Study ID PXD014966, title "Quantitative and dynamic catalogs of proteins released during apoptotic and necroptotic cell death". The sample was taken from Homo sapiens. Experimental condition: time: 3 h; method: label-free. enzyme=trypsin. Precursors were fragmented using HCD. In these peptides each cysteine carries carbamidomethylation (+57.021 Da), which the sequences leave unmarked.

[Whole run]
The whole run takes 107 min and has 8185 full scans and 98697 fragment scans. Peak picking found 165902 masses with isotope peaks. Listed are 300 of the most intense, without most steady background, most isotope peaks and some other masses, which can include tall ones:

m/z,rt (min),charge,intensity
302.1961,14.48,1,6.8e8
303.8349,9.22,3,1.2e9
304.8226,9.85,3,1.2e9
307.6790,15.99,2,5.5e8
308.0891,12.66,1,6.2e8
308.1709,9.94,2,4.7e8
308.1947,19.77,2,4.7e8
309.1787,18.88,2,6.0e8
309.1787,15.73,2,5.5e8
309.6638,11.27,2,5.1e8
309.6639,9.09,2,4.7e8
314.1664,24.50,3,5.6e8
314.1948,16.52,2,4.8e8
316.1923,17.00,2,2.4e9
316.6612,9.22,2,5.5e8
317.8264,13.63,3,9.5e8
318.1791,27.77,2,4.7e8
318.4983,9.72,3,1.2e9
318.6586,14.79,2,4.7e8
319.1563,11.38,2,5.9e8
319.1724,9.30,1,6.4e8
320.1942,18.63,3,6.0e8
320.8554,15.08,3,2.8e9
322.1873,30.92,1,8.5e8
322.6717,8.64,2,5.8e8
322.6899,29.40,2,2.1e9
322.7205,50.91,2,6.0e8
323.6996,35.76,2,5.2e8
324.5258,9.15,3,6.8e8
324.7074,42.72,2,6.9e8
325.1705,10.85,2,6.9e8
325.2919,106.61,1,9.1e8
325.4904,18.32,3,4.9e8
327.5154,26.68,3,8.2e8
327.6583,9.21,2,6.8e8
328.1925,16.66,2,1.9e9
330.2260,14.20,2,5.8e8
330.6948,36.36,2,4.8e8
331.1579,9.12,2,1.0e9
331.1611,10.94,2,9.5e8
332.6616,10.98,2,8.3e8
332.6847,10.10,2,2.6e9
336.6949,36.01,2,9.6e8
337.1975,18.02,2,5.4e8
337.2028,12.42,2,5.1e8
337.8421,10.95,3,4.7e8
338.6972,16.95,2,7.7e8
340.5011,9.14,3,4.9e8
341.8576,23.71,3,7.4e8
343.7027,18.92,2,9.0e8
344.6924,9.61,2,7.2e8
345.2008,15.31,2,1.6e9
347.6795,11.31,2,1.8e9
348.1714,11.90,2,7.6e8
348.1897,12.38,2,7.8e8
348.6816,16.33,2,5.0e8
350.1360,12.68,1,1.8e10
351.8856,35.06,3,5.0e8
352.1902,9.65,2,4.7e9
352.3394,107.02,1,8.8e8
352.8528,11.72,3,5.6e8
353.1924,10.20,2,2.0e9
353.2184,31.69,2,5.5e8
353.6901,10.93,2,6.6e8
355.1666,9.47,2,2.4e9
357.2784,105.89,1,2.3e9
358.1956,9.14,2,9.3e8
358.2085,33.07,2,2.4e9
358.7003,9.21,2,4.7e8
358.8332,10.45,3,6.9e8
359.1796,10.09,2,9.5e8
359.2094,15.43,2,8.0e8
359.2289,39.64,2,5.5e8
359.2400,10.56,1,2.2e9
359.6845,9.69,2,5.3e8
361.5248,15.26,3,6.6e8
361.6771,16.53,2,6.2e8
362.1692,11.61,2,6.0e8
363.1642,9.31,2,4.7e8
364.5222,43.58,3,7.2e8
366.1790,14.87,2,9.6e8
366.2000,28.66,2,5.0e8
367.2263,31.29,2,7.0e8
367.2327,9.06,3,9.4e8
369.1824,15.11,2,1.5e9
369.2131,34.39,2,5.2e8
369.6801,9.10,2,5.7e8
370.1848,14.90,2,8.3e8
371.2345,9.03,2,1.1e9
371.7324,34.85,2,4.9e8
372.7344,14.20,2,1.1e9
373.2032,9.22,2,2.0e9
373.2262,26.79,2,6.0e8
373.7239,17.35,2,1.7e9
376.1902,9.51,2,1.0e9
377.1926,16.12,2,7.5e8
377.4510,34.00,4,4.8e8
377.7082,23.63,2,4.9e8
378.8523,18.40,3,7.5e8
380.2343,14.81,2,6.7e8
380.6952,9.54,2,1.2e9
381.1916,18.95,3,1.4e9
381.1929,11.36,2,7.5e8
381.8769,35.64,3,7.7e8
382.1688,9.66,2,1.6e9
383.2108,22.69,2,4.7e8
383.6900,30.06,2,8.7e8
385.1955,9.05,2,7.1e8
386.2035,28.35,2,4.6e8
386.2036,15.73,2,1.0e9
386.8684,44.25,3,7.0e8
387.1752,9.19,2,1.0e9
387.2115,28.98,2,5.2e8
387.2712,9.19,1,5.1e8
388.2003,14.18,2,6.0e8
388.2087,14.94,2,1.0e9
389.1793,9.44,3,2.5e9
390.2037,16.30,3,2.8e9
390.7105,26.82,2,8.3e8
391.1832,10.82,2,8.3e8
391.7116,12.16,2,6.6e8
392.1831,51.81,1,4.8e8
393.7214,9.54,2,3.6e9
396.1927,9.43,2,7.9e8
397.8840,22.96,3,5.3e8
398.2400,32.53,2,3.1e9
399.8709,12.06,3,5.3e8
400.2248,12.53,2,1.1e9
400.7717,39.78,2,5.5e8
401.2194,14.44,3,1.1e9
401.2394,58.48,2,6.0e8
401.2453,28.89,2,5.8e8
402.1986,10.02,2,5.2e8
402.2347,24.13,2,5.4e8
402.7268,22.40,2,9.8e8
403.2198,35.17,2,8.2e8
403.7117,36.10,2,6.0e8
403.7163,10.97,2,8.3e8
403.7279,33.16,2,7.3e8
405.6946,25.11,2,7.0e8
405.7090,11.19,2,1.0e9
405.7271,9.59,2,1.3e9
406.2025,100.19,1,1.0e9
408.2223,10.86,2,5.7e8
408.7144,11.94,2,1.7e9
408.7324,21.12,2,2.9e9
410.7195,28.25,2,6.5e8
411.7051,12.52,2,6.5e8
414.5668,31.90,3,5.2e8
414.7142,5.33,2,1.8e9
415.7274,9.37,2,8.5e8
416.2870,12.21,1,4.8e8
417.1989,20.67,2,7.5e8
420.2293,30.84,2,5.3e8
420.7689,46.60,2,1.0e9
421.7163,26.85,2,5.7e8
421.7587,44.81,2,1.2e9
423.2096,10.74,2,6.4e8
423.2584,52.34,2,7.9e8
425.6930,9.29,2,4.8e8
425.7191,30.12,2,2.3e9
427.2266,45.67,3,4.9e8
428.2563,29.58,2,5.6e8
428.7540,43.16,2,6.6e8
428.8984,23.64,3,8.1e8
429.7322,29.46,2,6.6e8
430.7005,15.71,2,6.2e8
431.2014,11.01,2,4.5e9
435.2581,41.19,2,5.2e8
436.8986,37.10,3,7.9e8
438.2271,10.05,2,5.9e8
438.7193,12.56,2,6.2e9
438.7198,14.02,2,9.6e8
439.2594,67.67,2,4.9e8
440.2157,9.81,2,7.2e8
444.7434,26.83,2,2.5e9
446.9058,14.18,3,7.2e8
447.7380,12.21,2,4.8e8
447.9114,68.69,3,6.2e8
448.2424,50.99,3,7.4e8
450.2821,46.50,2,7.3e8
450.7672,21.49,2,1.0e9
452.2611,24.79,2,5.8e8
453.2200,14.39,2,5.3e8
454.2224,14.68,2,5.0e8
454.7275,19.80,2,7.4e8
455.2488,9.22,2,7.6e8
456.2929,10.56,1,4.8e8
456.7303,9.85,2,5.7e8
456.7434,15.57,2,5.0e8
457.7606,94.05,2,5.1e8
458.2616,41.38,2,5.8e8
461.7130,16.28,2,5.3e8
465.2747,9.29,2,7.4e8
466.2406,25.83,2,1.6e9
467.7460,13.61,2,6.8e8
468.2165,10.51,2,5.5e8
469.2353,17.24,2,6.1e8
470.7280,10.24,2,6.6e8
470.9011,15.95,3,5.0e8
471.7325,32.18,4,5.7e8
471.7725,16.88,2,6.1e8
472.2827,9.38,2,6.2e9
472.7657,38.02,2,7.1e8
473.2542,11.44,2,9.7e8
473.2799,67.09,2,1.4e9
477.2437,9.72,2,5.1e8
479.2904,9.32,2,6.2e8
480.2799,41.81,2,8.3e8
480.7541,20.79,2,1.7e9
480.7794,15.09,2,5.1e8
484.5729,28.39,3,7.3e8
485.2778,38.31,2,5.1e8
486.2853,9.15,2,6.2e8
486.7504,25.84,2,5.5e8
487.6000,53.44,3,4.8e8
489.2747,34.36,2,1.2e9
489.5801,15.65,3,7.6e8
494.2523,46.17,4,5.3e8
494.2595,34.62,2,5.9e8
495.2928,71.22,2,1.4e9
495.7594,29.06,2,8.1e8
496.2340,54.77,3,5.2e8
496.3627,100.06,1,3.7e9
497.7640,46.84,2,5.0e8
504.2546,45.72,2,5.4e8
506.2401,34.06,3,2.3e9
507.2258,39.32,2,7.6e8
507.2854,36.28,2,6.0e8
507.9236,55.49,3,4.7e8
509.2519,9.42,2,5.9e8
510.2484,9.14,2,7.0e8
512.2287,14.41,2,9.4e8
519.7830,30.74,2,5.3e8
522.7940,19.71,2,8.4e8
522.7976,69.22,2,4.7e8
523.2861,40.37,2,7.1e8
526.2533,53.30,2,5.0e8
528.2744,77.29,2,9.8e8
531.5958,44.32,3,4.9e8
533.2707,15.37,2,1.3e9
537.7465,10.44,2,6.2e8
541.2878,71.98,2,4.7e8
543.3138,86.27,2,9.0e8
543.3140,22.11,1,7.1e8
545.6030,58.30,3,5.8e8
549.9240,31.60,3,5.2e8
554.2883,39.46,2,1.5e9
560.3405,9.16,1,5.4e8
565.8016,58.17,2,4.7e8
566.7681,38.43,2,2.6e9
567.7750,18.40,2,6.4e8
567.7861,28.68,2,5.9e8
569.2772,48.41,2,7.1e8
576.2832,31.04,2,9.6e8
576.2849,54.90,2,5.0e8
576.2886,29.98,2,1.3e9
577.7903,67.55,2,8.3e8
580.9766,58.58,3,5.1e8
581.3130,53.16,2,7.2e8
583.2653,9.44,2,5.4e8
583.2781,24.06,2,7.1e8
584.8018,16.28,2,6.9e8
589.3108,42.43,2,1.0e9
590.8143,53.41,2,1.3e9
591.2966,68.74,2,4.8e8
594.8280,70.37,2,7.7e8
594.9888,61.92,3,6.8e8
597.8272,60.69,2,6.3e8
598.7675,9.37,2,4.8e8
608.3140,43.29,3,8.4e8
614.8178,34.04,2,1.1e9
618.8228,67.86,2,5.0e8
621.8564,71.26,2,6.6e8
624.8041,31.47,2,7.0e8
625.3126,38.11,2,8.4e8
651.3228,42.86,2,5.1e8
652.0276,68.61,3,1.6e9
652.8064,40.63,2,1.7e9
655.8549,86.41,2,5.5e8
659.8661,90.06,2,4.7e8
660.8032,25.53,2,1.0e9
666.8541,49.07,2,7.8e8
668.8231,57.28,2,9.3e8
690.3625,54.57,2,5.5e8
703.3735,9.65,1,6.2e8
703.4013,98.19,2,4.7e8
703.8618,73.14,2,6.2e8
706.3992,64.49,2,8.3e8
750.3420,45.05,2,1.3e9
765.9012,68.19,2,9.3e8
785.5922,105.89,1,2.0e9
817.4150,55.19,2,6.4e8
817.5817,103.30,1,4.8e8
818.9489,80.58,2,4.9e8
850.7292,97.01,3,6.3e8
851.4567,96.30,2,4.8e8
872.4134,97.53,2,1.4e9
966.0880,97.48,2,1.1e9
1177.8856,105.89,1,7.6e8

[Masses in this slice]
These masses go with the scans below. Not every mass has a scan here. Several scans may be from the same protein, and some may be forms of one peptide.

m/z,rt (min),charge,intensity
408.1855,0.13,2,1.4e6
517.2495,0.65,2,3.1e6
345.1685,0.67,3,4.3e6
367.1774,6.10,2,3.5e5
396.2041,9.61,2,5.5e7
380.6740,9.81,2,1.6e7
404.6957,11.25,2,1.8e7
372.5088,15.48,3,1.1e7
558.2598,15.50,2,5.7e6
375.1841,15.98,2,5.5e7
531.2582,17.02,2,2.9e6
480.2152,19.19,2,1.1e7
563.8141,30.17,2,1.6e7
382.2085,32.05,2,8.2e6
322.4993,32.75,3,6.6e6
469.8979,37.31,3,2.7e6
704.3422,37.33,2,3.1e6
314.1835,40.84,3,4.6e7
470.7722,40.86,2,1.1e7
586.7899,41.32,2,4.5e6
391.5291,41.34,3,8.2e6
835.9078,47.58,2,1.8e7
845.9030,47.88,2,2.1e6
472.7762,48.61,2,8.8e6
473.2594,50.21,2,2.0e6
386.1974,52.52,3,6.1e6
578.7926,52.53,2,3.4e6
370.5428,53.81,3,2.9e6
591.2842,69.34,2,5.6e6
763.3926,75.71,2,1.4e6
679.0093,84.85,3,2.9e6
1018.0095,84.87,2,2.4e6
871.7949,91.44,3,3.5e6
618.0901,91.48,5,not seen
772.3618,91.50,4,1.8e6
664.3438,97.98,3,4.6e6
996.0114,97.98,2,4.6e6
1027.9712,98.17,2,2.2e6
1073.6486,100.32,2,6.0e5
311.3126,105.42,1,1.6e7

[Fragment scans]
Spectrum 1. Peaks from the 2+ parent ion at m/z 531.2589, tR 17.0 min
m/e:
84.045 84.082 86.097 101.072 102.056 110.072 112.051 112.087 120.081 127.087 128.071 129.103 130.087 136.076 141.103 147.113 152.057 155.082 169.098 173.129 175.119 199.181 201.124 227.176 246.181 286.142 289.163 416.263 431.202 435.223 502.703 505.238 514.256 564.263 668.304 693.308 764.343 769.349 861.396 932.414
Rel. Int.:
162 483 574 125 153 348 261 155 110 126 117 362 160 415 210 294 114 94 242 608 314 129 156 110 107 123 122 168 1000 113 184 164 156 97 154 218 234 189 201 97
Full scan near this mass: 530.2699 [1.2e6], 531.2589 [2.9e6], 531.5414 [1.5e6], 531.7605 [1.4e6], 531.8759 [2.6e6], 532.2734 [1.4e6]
Likeliest peptide: SLPAEEGSSGK
Confidence in the match: confident, 99%
Assignments:
431.20,y9^2
173.13,a2
86.10,immonium L/I
84.08,immonium K-17
129.10,y1-18
147.11,y1
764.34,y8
693.31,y7
861.40,y9
84.05,immonium E-18
130.09,y1-17
201.12,b2
102.06,immonium E
435.22,y5
564.26,y6

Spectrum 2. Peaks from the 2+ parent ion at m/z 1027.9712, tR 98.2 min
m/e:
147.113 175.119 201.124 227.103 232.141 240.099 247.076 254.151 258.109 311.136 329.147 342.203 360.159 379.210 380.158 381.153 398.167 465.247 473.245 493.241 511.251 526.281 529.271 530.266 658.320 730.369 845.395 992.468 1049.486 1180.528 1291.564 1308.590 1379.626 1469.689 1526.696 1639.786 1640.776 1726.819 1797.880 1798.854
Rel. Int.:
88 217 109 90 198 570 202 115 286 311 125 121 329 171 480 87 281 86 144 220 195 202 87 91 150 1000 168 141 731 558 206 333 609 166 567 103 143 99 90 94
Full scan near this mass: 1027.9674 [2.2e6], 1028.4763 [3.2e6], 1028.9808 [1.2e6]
Likeliest peptide: EQASLFAQMGFDGFFFGR
Confidence in the match: confident, 99%
Assignments:
730.37,y6
1049.49,y9
1379.63,y12
240.10,b2-18
1526.70,y13
1180.53,y10
1308.59,y11
311.14,b3-18
258.11,b2
398.17,b4-18
175.12,y1
1291.56,y11-17
526.28,y4
232.14,y2
511.25,b5-18
379.21,y3
845.40,y7
658.32,b6-18
1640.78,y14+i
992.47,y8
329.15,b3
201.12,int(SL)
1639.79,y14
1726.82,y15

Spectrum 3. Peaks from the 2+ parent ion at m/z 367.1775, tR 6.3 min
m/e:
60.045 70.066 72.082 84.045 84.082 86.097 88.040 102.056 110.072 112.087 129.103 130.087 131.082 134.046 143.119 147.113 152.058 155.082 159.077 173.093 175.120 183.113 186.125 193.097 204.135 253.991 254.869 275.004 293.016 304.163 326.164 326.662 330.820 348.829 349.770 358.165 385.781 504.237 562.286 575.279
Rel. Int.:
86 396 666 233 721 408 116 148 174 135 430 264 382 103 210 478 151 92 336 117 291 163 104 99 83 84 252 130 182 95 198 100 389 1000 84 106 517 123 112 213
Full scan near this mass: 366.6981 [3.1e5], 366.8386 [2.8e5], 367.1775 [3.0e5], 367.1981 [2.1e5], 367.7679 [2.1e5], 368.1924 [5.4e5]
Likeliest peptide: SAAAEER
Confidence in the match: probable, 95%
Assignments:
131.08,a2
159.08,b2
175.12,y1
84.05,immonium E-18
575.28,y5
102.06,immonium E
112.09,immonium R-17
504.24,y4
304.16,y2
60.05,a1

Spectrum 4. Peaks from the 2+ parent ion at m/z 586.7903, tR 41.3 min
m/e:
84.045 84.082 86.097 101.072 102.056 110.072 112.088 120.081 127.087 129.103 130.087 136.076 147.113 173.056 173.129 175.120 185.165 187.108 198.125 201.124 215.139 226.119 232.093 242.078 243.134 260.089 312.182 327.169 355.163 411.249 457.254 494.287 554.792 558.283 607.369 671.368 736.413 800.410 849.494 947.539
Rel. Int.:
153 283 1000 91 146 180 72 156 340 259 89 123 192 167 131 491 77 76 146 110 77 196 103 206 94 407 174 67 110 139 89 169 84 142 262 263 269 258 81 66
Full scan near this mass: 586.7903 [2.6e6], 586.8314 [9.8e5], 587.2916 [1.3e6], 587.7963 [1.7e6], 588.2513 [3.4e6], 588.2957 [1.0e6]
Likeliest peptide: DGSLELM(ox)VHR
Confidence in the match: confident, 99%
Assignments:
86.10,immonium L/I
175.12,y1
260.09,b3
736.41,y6-64
671.37,y5
607.37,y5-64
800.41,y6
242.08,b3-18
110.07,immonium H
312.18,y2
494.29,y4-64
173.06,b2
84.05,immonium E-18
102.06,immonium E
558.28,y4
411.25,y3
173.13,int(SL-28)
201.12,int(SL)
355.16,b4-18
232.09,a3
243.13,int(LE)
457.25,y7^2
554.79,precursor-64^2
849.49,y7-64
215.14,int(LE-28)
112.09,immonium R-17

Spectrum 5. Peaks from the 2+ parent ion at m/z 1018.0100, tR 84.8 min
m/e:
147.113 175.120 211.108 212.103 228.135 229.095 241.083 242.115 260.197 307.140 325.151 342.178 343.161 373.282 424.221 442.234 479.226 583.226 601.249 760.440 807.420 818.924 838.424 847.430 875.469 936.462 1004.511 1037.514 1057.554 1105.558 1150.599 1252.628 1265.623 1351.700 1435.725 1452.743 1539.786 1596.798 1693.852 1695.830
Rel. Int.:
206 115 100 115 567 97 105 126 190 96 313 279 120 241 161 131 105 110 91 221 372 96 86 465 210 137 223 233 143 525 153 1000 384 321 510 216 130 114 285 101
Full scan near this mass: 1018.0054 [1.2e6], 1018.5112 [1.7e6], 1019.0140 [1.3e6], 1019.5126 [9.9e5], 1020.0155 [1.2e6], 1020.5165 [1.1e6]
Likeliest peptide: LNNPGSTVFTEDCNILLK
Confidence in the match: confident, 99%
Assignments:
1252.63,y10
228.14,b2
1105.56,y9
1435.73,y12-17
847.43,y15^2
1351.70,y11
325.15,b3-17
1693.85,y15
342.18,b3
373.28,y3
1004.51,y8
760.44,y6
1452.74,y12
875.47,y7
147.11,y1
260.20,y2
442.23,int(PGSTV)
1539.79,y13
242.12,int(PGS)
343.16,int(PGST)
212.10,int(NP)
1596.80,y14
479.23,b5-17
211.11,b2-17
229.10,int(NN)
838.42,y15-18^2
Probably co-isolated: EEENVGIDITEPLYMQR (2+, m/z 1018.49): y1 175.12, b5 601.25, y6 807.42, y7 936.46, y8 1037.51, y9 1150.60, y10 1265.62

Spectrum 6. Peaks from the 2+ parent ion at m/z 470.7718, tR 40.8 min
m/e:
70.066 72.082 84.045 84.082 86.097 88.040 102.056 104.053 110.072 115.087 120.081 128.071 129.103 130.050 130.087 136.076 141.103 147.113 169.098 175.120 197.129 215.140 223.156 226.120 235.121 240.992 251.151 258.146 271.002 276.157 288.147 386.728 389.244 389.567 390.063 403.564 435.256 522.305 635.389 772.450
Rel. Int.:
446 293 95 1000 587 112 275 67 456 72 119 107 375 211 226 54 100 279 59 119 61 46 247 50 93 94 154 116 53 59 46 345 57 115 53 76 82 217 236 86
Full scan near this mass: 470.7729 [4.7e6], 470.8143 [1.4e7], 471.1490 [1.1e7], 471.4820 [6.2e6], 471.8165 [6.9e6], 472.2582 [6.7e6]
Likeliest peptide: APHLAYLR
Confidence in the match: confident, 99%
Assignments:
86.10,immonium L/I
110.07,immonium H
70.07,immonium P
386.73,y6^2
635.39,y5
522.31,y4
175.12,y1
141.10,a2
772.45,y6
435.26,y7^2
169.10,b2
136.08,immonium Y
288.15,b3-18

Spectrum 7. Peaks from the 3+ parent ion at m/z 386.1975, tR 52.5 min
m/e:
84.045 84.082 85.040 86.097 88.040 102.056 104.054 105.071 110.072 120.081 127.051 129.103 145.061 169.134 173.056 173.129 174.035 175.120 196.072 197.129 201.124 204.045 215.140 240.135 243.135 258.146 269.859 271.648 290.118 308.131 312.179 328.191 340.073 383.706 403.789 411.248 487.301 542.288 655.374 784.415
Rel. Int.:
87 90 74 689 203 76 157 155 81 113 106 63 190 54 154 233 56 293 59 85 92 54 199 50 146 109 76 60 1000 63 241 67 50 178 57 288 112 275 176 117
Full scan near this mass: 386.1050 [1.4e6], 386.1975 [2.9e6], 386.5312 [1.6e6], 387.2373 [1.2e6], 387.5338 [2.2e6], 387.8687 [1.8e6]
Compared with scan 4, the neutral mass is about 16.00 Da lighter. Recurring here: scan 4's b2, y1, y2 and y3. Shifted by that mass: that scan's y4 to 542.29, y5 to 655.37, y6 to 784.42.
Likeliest peptide: DGSLELMVHR
Confidence in the match: confident, 99%
Assignments:
86.10,immonium L/I
175.12,y1
411.25,y3
542.29,y4
312.18,y2
173.13,int(SL-28)
88.04,a1
215.14,int(LE-28)
145.06,a2
383.71,y6-18^2
655.37,y5
104.05,immonium M
173.06,b2
243.14,int(LE)
784.42,y6
258.15,int(GSL)
201.12,int(SL)
84.05,immonium E-18
110.07,immonium H
102.06,immonium E
328.19,y5^2
271.65,y4^2
240.14,int(GSL-18)

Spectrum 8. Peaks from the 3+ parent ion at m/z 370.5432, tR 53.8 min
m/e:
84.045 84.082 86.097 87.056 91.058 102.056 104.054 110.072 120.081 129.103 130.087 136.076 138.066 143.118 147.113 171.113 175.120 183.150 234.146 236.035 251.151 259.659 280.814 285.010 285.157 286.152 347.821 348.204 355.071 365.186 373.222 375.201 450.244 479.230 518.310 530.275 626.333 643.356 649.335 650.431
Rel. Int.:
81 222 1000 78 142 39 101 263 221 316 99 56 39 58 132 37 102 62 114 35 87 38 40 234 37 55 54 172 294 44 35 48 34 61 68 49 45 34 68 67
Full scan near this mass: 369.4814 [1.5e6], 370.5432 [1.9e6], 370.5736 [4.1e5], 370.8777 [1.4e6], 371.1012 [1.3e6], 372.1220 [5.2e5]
Likeliest peptide: PLHIGLNMSK
Confidence in the match: confident, 99%
Assignments:
86.10,immonium L/I
129.10,y1-18
110.07,immonium H
84.08,immonium K-17
348.20,b3
147.11,y1
234.15,y2
104.05,immonium M
130.09,y1-17
251.15,int(LH)
87.06,immonium N
518.31,b5
649.34,y6
183.15,a2
479.23,y4
143.12,int(IG-28)
365.19,y3
259.66,b5^2
171.11,int(IG)
285.16,int(GLN)
373.22,b7^2
450.24,y8^2

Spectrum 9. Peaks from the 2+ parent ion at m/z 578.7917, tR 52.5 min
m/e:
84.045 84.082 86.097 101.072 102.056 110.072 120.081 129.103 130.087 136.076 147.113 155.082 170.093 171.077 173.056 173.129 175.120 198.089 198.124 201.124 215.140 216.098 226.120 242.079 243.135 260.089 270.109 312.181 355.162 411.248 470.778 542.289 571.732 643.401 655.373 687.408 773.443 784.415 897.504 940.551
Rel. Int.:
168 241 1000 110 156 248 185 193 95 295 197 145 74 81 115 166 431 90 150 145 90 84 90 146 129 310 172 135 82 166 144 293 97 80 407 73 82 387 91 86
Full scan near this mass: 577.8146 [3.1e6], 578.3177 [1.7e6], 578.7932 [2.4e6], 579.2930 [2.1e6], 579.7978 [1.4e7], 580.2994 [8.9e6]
Same neutral mass as scan 7, at another charge and at about the same time. The peaks in common include scan 7's b2, y1, y2, y3, y4, y5 and y6.
Likeliest peptide: DGSLELMVHR
Confidence in the match: confident, 99%
Assignments:
86.10,immonium L/I
175.12,y1
655.37,y5
784.42,y6
260.09,b3
542.29,y4
110.07,immonium H
84.05,immonium E-18
411.25,y3
173.13,int(SL-28)
102.06,immonium E
242.08,b3-18
201.12,int(SL)
312.18,y2
243.14,int(LE)
173.06,b2
897.50,y7
215.14,int(LE-28)
355.16,b4-18

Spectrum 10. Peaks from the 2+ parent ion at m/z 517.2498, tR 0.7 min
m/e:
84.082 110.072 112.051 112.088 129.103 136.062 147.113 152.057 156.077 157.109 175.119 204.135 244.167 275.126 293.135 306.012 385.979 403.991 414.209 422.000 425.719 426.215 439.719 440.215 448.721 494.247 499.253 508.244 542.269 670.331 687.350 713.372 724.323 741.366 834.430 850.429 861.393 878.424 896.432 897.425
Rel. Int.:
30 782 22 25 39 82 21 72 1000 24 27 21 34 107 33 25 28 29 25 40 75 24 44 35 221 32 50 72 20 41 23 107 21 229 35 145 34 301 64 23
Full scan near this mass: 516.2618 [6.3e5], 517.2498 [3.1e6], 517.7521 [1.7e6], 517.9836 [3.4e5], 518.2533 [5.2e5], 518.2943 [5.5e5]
Likeliest peptide: RQEQAGAHH
Confidence in the match: confident, 99%
Assignments:
156.08,y1
110.07,immonium H
878.42,b8
741.37,b7
850.43,a8
713.37,a7
275.13,y2-18
508.24,precursor-18^2
439.72,b8^2
670.33,b6
861.39,b8-17
293.14,y2
112.09,immonium R-17
414.21,b3
542.27,b4

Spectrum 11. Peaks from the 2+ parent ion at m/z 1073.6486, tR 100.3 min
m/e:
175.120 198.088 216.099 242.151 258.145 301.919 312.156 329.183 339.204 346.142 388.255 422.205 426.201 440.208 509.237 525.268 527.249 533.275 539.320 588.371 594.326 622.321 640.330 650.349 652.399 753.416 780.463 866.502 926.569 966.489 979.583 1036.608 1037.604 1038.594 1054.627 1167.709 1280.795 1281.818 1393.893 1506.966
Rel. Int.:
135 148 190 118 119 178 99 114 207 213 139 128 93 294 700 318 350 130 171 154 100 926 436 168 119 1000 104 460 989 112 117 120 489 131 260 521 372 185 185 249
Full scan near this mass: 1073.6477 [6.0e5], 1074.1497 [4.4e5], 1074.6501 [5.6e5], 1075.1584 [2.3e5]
Likeliest peptide: (pyro)-QISQSILLLLQPLQTVIQK
Confidence in the match: confident, 99%
Assignments:
753.42,b7
926.57,y8
622.32,b6-18
509.24,b5-18
1167.71,y10
1037.60,y9-17
866.50,b8
640.33,b6
1280.80,y11
527.25,b5
1054.63,y9
1506.97,y13
339.20,int(LQP)
216.10,int(SQ)
1393.89,y12
539.32,int(PLQTV)
588.37,y5
198.09,int(SQ-18)
388.26,y3
422.21,b4-18
1036.61,y9-18
652.40,int(PLQTVI)
258.15,y2-17
242.15,int(LQ)
979.58,b9
329.18,int(ISQ)
312.16,b3

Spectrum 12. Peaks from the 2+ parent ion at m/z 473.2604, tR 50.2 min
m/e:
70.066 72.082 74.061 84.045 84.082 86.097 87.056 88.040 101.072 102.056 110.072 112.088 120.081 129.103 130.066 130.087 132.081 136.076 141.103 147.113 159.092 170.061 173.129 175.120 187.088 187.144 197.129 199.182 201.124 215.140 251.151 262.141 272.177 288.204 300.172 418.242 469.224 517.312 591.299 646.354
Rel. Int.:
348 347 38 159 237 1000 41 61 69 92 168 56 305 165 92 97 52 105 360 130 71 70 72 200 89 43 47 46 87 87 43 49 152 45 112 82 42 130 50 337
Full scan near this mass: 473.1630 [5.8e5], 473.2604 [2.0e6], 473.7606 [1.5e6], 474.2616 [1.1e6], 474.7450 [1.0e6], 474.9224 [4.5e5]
Likeliest peptide: LWEVATAR
Confidence in the match: confident, 99%
Assignments:
86.10,immonium L/I
72.08,immonium V
646.35,y6
175.12,y1
84.05,immonium E-18
272.18,a2
517.31,y5
300.17,b2
102.06,immonium E
418.24,y4
159.09,immonium W
112.09,immonium R-17
74.06,immonium T

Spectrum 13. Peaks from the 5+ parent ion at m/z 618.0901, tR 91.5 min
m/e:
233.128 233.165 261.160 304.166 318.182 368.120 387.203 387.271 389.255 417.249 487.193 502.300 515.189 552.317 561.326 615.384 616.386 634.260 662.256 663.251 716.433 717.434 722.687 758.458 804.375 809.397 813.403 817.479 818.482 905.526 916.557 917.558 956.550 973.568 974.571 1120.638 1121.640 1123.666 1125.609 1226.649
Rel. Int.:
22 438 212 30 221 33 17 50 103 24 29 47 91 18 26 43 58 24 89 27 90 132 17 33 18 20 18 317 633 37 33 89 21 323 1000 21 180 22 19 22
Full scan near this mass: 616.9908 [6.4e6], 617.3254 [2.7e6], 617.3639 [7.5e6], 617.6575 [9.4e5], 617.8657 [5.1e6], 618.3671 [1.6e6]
Likeliest peptide: HDDFFPYADGPHQFWTGYFSSRPALK
Confidence in the match: probable, 90%
Assignments:
515.19,b4
662.26,b5
905.53,y8
758.46,y7
368.12,b3
487.19,a4
634.26,a5
1226.65,y11
1125.61,y10
Probably co-isolated: IFGVTTLDIVR (2+, m/z 617.36): b2 261.16, b3 318.18, y3 387.27, b4 417.25, y4 502.30, y5 615.38, y6 716.43, y7 817.48, y9 973.57, y10 1120.64

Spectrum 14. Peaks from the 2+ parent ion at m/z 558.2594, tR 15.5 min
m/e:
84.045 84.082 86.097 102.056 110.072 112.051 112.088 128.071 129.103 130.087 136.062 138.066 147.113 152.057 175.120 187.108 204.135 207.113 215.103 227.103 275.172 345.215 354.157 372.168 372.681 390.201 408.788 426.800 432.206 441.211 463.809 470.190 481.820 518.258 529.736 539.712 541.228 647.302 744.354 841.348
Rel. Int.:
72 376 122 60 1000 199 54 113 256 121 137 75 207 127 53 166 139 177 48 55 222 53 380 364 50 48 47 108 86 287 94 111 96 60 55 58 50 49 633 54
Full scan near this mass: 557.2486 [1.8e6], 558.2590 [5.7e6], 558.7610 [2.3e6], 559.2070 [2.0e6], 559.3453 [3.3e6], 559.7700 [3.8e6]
Likeliest peptide: SFHPEQDAGK
Confidence in the match: confident, 99%
Assignments:
110.07,immonium H
744.35,y7
354.16,b3-18
84.08,immonium K-17
372.17,b3
441.21,y8^2
129.10,y1-18
275.17,y3
147.11,y1
207.11,a2
187.11,y2-17
204.14,y2
130.09,y1-17
470.19,int(PEQD)
432.21,y8-18^2
84.05,immonium E-18
518.26,y5
102.06,immonium E
227.10,int(PE)
841.35,b7
541.23,int(PEQDA)
372.68,y7^2
647.30,y6
390.20,y4

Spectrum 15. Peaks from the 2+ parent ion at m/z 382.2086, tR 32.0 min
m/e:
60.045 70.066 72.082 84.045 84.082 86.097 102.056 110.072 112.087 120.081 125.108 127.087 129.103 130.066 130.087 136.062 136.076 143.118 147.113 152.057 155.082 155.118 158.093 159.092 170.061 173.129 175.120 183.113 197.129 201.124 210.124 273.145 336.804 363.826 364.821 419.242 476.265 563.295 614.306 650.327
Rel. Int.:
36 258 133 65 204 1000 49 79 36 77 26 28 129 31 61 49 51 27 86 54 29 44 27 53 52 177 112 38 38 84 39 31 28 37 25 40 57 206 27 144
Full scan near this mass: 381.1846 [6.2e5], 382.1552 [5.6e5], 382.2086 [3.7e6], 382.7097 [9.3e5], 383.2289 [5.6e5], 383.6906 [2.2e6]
Likeliest peptide: LSSGPFR
Confidence in the match: confident, 99%
Assignments:
86.10,immonium L/I
70.07,immonium P
563.30,y5
173.13,a2
650.33,y6
175.12,y1
201.12,b2
120.08,immonium F
476.27,y4
419.24,y3
183.11,b2-18
112.09,immonium R-17
60.05,immonium S
273.15,y5-18^2
155.08,int(GP)
127.09,int(GP-28)
158.09,y1-17

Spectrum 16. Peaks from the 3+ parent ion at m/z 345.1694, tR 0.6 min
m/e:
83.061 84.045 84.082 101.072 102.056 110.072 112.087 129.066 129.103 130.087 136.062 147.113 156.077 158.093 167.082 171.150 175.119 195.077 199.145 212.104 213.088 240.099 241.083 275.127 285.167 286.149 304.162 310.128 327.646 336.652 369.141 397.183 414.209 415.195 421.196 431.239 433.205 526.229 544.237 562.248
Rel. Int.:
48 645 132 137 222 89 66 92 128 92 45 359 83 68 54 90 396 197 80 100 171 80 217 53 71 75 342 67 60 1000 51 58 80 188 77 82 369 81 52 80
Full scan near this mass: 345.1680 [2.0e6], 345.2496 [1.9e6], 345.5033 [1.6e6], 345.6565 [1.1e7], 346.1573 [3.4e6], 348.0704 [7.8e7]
Likeliest peptide: ESRVEEER
Confidence in the match: probable, 90%
Assignments:
84.05,immonium E-18
175.12,y1
433.21,y3
304.16,y2
102.06,a1
415.20,y3-18
562.25,y4
421.20,b7-18^2
286.15,y2-18
158.09,y1-17
112.09,immonium R-17
544.24,y4-18

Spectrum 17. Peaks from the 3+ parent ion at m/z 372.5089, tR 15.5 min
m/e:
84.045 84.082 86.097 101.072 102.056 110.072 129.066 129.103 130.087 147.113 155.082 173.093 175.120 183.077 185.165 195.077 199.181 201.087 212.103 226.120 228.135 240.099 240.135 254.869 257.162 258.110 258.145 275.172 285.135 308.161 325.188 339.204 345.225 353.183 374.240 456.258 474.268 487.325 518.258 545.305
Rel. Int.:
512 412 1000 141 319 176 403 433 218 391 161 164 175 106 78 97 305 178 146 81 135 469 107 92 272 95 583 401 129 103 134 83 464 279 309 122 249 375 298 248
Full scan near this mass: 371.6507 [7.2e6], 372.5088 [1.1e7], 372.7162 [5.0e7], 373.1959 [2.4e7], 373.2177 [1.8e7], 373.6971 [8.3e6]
The same neutral mass as scan 14, at another charge and at about the same time. Shared peaks include that scan's y1, y3 and y5.
Likeliest peptide: SFHPEQDAGK
Confidence in the match: probable, 90%
Assignments:
258.15,y3-17
84.05,immonium E-18
129.10,y1-18
84.08,immonium K-17
275.17,y3
147.11,y1
102.06,immonium E
518.26,y5
257.16,y3-18
130.09,y1-17
110.07,immonium H
101.07,immonium Q

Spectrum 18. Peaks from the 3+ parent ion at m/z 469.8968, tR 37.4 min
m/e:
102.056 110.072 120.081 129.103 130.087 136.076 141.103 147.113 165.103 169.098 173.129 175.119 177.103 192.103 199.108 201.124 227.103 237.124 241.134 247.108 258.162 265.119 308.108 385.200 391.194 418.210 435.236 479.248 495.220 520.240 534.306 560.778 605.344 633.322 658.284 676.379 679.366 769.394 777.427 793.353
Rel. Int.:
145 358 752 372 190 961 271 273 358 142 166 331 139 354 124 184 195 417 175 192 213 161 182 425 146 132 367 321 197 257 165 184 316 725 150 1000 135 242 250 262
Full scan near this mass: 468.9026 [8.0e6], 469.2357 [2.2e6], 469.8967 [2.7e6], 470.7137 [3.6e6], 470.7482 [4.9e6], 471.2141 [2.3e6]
Likeliest peptide: HLDEYASIASSSK
Confidence in the match: probable, 90%
Assignments:
136.08,immonium Y
129.10,y1-18
110.07,immonium H
479.25,y5
147.11,y1
495.22,b4
130.09,y1-17
658.28,b5
102.06,immonium E
679.37,y7
Probably co-isolated: YTAAVPYR (2+, m/z 470.75): y1 175.12, b2 265.12, y3 435.24, y4 534.31, y5 605.34, y6 676.38, y7 777.43

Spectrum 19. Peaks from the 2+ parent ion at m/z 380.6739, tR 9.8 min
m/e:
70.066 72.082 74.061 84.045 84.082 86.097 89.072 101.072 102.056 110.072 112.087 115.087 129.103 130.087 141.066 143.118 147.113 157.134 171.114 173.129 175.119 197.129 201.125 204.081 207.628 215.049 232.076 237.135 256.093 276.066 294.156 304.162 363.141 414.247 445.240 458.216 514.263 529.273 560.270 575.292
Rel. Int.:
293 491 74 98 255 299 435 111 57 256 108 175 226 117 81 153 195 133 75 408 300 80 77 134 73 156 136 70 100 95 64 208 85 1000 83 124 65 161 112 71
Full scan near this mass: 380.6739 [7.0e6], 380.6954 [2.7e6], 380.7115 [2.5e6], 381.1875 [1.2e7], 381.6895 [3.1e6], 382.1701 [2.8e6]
Likeliest peptide: ACDPAAR
Confidence in the match: probable, 85%
Assignments:
414.25,y4
175.12,y1
70.07,immonium P
529.27,y5
232.08,b2
204.08,a2
112.09,immonium R-17
207.63,y4^2

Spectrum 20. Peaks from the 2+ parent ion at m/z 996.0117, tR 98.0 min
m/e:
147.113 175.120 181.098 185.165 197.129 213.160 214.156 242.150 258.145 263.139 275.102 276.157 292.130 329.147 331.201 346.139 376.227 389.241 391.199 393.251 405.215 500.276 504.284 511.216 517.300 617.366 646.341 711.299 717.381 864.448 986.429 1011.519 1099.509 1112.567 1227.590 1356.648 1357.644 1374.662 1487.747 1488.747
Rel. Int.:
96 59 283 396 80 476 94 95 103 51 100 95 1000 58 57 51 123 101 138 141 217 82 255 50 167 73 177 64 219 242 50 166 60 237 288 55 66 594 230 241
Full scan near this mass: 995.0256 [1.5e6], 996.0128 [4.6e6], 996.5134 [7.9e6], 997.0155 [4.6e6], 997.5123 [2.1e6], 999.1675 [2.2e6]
Likeliest peptide: LVYQIFDTFFAEQIEK
Confidence in the match: confident, 99%
Assignments:
292.13,int(YQ)
1374.66,y11
213.16,b2
185.17,a2
1227.59,y10
504.28,b4
864.45,y7
1488.75,y12+i
1112.57,y9
1487.75,y12
717.38,y6
405.22,int(YQI)
646.34,y5
517.30,y4
1011.52,y8
391.20,int(VYQ)
376.23,b3
258.15,y2-18
389.24,y3
147.11,y1
276.16,y2
242.15,int(QI)
214.16,int(QI-28)
500.28,y4-17
617.37,b5
1357.64,y11-17
329.15,int(AEQ)
1356.65,y11-18
263.14,int(VY)

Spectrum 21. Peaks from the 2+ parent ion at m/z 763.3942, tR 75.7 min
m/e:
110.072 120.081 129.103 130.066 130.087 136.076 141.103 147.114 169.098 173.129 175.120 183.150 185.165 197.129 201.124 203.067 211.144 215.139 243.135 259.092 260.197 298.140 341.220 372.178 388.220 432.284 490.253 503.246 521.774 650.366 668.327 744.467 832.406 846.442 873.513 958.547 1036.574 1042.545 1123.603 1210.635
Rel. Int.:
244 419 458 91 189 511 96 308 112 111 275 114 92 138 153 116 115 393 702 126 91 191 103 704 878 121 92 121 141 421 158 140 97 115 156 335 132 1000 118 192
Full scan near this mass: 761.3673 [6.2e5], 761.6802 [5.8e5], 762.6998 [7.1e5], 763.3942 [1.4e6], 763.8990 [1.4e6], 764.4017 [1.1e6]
Likeliest peptide: DSISSYEAQITALK
Confidence in the match: confident, 99%
Assignments:
136.08,immonium Y
129.10,y1-18
147.11,y1
1210.64,y11
298.14,b3-18
130.09,y1-17
873.51,y8
744.47,y7
1036.57,y9
432.28,y4
1123.60,y10
203.07,b2
260.20,y2
Probably co-isolated: IEEIPLDQVDIDK (2+, m/z 763.90): b2 243.14, b3 372.18, y4 490.25, y7 832.41, y9 1042.55

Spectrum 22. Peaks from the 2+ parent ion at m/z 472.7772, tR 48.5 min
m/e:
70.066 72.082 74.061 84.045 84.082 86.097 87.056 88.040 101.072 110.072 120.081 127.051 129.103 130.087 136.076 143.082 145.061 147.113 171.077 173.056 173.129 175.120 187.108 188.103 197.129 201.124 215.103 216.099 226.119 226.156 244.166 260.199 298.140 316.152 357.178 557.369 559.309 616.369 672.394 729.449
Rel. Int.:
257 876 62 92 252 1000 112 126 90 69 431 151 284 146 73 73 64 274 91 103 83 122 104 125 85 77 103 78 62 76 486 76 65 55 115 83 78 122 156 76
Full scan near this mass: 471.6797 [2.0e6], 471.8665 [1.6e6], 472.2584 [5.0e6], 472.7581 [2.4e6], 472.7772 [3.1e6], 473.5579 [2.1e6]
Likeliest peptide: NTINEIIK
Confidence in the match: possible, 60%
Assignments:
86.10,immonium L/I
129.10,y1-18
147.11,y1
84.08,immonium K-17
130.09,y1-17
188.10,a2
616.37,y5
357.18,int(INE)
87.06,a1
84.05,immonium E-18
216.10,b2
260.20,y2
729.45,y6
74.06,immonium T

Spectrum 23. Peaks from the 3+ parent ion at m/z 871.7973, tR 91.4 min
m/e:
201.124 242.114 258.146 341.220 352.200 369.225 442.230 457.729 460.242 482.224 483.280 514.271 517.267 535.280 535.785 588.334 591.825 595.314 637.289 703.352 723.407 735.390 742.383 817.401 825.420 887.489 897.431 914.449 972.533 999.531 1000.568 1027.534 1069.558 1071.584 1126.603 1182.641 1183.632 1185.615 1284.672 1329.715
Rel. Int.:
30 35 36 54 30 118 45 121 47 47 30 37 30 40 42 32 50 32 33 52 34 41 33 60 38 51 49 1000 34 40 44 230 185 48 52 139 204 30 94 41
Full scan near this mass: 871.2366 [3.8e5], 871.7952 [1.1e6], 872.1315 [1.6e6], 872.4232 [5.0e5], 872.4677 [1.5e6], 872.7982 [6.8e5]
Likeliest peptide: ASTSLKPPTADLFTGVLPNGYNPPR
Confidence in the match: confident, 99%
Assignments:
914.45,y8
1027.53,y9
1183.63,y11
1069.56,b11
1182.64,b12
457.73,y8^2
369.23,y3
1284.67,y12
817.40,y7
1126.60,y10
703.35,y6
591.83,b12^2
897.43,y8-17
460.24,b5
482.22,int(PPTAD)
442.23,b5-18
535.79,b11^2+i
1329.72,b13
735.39,b15-18^2
535.28,b11^2
514.27,y9^2
258.15,int(TGV)
242.11,b3-18
588.33,b6
595.31,int(PPTADL)
201.12,int(SL)
352.20,y3-17

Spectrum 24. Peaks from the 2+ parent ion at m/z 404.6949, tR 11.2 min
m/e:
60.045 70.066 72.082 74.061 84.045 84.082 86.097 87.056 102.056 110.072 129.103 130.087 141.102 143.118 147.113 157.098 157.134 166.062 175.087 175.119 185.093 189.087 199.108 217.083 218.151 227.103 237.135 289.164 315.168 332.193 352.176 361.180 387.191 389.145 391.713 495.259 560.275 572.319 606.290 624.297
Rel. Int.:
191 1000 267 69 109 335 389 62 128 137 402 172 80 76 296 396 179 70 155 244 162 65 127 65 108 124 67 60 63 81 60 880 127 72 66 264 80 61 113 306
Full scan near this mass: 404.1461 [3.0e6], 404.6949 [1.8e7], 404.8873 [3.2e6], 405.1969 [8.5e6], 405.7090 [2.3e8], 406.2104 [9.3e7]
Likeliest peptide: SPEYNAK
Confidence in the match: confident, 99%
Assignments:
70.07,immonium P
361.18,y6^2
129.10,y1-18
157.10,a2
84.08,immonium K-17
624.30,y5
147.11,y1
495.26,y4
60.05,a1
130.09,y1-17
185.09,b2
102.06,immonium E
199.11,int(PE-28)
227.10,int(PE)
606.29,y5-18
84.05,immonium E-18
218.15,y2
332.19,y3
315.17,y3-17
87.06,immonium N
352.18,y6-18^2

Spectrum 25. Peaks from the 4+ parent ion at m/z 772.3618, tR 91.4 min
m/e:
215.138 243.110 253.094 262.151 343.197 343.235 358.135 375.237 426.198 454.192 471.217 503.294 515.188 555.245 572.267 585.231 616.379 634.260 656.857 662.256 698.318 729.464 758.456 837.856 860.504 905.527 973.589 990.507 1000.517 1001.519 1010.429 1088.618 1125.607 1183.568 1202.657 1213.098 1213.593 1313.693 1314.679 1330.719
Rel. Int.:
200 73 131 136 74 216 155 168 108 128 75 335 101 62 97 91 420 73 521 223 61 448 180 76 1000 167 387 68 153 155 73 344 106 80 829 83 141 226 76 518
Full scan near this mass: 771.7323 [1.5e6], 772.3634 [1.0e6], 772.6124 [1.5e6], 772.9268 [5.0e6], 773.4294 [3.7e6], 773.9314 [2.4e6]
The same neutral mass as scan 13, at another charge and at about the same time. Shared peaks include scan 13's b4, b5, y7, y8 and y10.
Likeliest peptide: HDDFFPYADGPHQFWTGYFSSRPALK
Confidence in the match: probable, 90%
Assignments:
662.26,b5
758.46,y7
905.53,y8
1213.59,y21^2+i
253.09,b2
1125.61,y10
515.19,b4
1213.10,y21^2
837.86,b14^2
634.26,a5
Probably co-isolated: TIQNDIMLLQLSR (2+, m/z 772.93): b2 215.14, y2 262.15, b3 343.20, y3 375.24, y4 503.29, b5 572.27, y5 616.38, y6 729.46, y7 860.50, y8 973.59, y9 1088.62, y10 1202.66, y11 1330.72

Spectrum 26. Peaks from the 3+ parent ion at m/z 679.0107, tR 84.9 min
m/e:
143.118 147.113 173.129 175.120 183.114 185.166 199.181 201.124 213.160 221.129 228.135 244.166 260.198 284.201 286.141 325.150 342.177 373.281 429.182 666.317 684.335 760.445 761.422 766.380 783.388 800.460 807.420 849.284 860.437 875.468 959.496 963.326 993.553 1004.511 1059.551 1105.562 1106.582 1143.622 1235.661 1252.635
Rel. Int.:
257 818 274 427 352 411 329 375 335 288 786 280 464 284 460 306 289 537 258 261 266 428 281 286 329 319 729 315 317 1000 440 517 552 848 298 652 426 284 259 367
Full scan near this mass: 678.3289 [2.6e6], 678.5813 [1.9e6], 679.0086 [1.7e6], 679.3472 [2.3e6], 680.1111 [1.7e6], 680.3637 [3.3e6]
Same neutral mass as scan 5, in a different charge state and at about the same time. The peaks in common include that scan's y1, y2, y3, y6, y7, y8, y9 and y10.
Likeliest peptide: LNNPGSTVFTEDCNILLK
Confidence in the match: confident, 99%
Assignments:
875.47,y7
1004.51,y8
147.11,y1
228.14,b2
1105.56,y9
373.28,y3
260.20,y2
760.45,y6
201.12,int(TV)
1252.64,y10
183.11,int(TV-18)
325.15,b3-17
342.18,b3
766.38,b8-17
173.13,int(TV-28)
684.34,b7
666.32,b7-18

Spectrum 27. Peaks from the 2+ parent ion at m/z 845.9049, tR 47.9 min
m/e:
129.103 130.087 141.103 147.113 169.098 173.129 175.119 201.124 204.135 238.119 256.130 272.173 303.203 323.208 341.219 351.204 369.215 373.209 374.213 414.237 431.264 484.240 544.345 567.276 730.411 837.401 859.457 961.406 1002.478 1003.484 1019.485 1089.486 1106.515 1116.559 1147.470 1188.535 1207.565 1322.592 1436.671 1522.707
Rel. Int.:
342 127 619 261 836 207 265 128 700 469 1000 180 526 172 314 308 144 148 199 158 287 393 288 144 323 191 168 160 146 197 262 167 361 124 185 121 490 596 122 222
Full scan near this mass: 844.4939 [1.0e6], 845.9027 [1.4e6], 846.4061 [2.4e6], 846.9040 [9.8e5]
Likeliest peptide: PASIDTSCEGELQVGK
Confidence in the match: confident, 99%
Assignments:
256.13,b3
169.10,b2
204.14,y2
141.10,a2
1322.59,y12
303.20,y3
1207.57,y11
238.12,b3-18
484.24,b5
1106.52,y10
129.10,y1-18
730.41,y7
341.22,a4
351.20,b4-18
544.35,y5
431.26,y4
1019.49,y9
147.11,y1
1522.71,y14
173.13,int(SI-28)
1147.47,b11
859.46,y8
1089.49,y10-17
414.24,y4-17
369.22,b4
567.28,b6-18
201.12,int(SI)
130.09,y1-17

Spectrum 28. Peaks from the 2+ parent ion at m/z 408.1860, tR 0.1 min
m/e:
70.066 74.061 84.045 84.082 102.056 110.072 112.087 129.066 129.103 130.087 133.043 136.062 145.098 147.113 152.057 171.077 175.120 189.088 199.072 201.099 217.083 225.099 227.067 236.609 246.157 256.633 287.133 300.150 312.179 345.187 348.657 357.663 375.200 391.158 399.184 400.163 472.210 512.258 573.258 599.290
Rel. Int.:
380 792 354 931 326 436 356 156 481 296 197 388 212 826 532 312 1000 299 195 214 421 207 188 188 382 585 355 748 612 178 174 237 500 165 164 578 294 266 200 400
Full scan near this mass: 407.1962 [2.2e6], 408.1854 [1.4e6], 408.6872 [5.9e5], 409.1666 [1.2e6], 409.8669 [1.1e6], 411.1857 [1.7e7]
Likeliest peptide: TDSHEAR
Confidence in the match: confident, 99%
Assignments:
175.12,y1
74.06,a1
300.15,y5^2
256.63,y4^2
375.20,y3
110.07,immonium H
217.08,b2
599.29,y5
246.16,y2
112.09,immonium R-17
84.05,immonium E-18
102.06,immonium E
189.09,a2
512.26,y4
357.66,y6^2
225.10,int(SH)
199.07,b2-18
348.66,y6-18^2
399.18,precursor-18^2

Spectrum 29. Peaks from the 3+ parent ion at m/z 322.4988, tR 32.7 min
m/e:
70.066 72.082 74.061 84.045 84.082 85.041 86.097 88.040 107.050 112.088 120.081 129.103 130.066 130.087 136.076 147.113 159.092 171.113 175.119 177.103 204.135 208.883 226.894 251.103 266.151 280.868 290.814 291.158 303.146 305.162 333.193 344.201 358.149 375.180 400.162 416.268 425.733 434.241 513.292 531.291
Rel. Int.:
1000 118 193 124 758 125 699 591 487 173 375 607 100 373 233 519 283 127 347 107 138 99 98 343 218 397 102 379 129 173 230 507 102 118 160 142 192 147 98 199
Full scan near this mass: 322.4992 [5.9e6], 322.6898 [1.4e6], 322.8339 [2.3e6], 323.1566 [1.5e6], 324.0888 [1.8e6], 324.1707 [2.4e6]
Likeliest peptide: DYRPTWK
Confidence in the match: confident, 99%
Assignments:
70.07,immonium P
84.08,immonium K-17
129.10,y1-18
88.04,a1
147.11,y1
344.20,y5^2
130.09,y1-17
251.10,a2
159.09,immonium W
136.08,immonium Y
333.19,y2
266.15,y4^2
531.29,y4
74.06,y1^2
425.73,y6^2
112.09,immonium R-17
434.24,y3

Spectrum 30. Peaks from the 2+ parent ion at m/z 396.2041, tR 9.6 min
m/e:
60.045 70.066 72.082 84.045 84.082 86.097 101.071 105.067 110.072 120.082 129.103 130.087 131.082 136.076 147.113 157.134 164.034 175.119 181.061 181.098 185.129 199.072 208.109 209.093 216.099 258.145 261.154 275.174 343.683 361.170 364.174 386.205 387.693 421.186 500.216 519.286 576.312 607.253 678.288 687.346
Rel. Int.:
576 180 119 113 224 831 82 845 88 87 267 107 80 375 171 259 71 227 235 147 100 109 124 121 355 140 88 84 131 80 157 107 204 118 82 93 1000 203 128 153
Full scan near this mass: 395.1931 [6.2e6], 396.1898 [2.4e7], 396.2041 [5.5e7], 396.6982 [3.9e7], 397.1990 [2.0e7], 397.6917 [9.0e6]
Likeliest peptide: SQGGSSLR
Confidence in the match: probable, 90%
Assignments:
576.31,y6
86.10,immonium L/I
60.05,a1
216.10,b2
175.12,y1
387.69,precursor-17^2
687.35,y7-17
343.68,y7-18^2
84.05,immonium Q-17
199.07,b2-17
519.29,y5
101.07,immonium Q

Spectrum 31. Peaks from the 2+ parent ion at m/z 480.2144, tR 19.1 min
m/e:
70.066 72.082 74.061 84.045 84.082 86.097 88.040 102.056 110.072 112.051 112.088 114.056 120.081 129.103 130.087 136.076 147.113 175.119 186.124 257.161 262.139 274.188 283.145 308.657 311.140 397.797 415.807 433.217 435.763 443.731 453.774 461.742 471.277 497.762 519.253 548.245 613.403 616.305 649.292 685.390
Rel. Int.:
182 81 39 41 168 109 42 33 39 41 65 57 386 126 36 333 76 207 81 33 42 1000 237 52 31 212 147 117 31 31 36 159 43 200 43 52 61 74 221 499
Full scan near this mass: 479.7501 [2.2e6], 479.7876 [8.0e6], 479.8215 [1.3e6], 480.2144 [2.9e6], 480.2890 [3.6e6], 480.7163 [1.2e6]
Likeliest peptide: FYTDSNGR
Confidence in the match: confident, 99%
Assignments:
120.08,immonium F
136.08,immonium Y
283.15,a2
649.29,y6
175.12,y1
433.22,y4
112.09,immonium R-17
548.25,y5
88.04,immonium D
74.06,immonium T
311.14,b2

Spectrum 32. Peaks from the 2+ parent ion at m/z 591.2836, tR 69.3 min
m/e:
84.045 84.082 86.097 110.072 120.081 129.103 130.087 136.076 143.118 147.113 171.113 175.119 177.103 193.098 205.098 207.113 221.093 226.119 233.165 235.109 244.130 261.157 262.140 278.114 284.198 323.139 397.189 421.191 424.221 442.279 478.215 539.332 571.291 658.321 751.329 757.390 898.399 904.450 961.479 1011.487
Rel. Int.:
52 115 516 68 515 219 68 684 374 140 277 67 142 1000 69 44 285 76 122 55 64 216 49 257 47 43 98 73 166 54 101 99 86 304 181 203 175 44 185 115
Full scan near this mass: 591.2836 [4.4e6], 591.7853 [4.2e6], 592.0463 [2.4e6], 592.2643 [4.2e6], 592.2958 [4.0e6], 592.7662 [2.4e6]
Likeliest peptide: GYGFVSFYNK
Confidence in the match: confident, 99%
Assignments:
193.10,a2
136.08,immonium Y
120.08,immonium F
658.32,y5
221.09,b2
278.11,b3
129.10,y1-18
261.16,y2
757.39,y6
961.48,y8
424.22,y3
177.10,int(GF-28)
147.11,y1
84.08,immonium K-17
571.29,y4
205.10,int(GF)
130.09,y1-17
244.13,y2-17
235.11,int(SF)
904.45,y7
207.11,int(SF-28)
Probably co-isolated: AVLFCLSEDK (2+, m/z 591.30): b2 171.11, y2 262.14, b3 284.20, y4 478.22, y6 751.33, y7 898.40, y8 1011.49

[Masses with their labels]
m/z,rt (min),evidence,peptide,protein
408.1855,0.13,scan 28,TDSHEAR,RRP8
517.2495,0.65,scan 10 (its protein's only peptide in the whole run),RQEQAGAHH,COA4 (rests on one peptide)
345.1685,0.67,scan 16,ESRVEEER,-
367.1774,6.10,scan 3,SAAAEER,SEPTIN7
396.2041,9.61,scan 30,SQGGSSLR,MAN2B1
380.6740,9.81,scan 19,ACDPAAR,DNMT1
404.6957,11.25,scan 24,SPEYNAK,MAN2B1
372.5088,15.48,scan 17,SFHPEQDAGK,WDR18
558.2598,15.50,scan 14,SFHPEQDAGK,WDR18
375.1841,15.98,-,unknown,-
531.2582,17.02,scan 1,SLPAEEGSSGK,GPATCH8
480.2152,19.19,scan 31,FYTDSNGR,MAN2B1
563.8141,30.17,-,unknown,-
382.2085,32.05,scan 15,LSSGPFR,DNMT1
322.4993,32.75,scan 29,DYRPTWK,MAN2B1
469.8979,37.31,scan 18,HLDEYASIASSSK,LPCAT2
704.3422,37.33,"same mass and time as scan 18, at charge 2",HLDEYASIASSSK,LPCAT2
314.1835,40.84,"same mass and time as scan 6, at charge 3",APHLAYLR,ACAT2
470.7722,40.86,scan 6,APHLAYLR,ACAT2
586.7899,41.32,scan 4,DGSLELM(ox)VHR,MAN2B1
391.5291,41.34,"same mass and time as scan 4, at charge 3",DGSLELM(ox)VHR,MAN2B1
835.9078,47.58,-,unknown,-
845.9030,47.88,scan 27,PASIDTSCEGELQVGK,EAF1
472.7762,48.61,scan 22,NTINEIIK (uncertain),"LPCAT2, if the peptide is right"
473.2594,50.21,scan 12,LWEVATAR,BOP1
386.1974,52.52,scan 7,DGSLELMVHR,MAN2B1
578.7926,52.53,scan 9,DGSLELMVHR,MAN2B1
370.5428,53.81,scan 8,PLHIGLNMSK,GLMN
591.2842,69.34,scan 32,GYGFVSFYNK,TIAL1
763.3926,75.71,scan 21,DSISSYEAQITALK,RABEP2
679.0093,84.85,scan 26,LNNPGSTVFTEDCNILLK,DNMT1
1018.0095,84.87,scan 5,LNNPGSTVFTEDCNILLK,DNMT1
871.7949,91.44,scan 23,ASTSLKPPTADLFTGVLPNGYNPPR,MAN2B1
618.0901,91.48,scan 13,HDDFFPYADGPHQFWTGYFSSRPALK,MAN2B1
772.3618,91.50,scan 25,HDDFFPYADGPHQFWTGYFSSRPALK,MAN2B1
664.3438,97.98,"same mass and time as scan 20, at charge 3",LVYQIFDTFFAEQIEK,DNMT1
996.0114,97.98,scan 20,LVYQIFDTFFAEQIEK,DNMT1
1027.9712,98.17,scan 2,EQASLFAQMGFDGFFFGR,MAN2B1
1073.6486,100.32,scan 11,(pyro)-QISQSILLLLQPLQTVIQK,GLMN
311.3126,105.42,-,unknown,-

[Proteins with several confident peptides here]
- Scans 2, 4, 7, 9, 13, 23, 24, 25, 29, 30 and 31: 8 peptides of Lysosomal alpha-mannosidase (MAN2B1, O00754). These scans cover residues 203-220, 241-265, 284-290, 374-399, 743-750, 758-764 and 798-815 of its 1011 residues.
- Scans 5, 15, 19, 20 and 26: 4 peptides of DNA (cytosine-5)-methyltransferase 1 (DNMT1, P26358). These scans cover residues 623-638, 1179-1196, 1357-1363 and 1484-1490 of its 1616 residues.
- Scans 8 and 11: 2 peptides of Glomulin (GLMN, Q92990). These scans cover residues 117-135 and 508-517 of its 594 residues.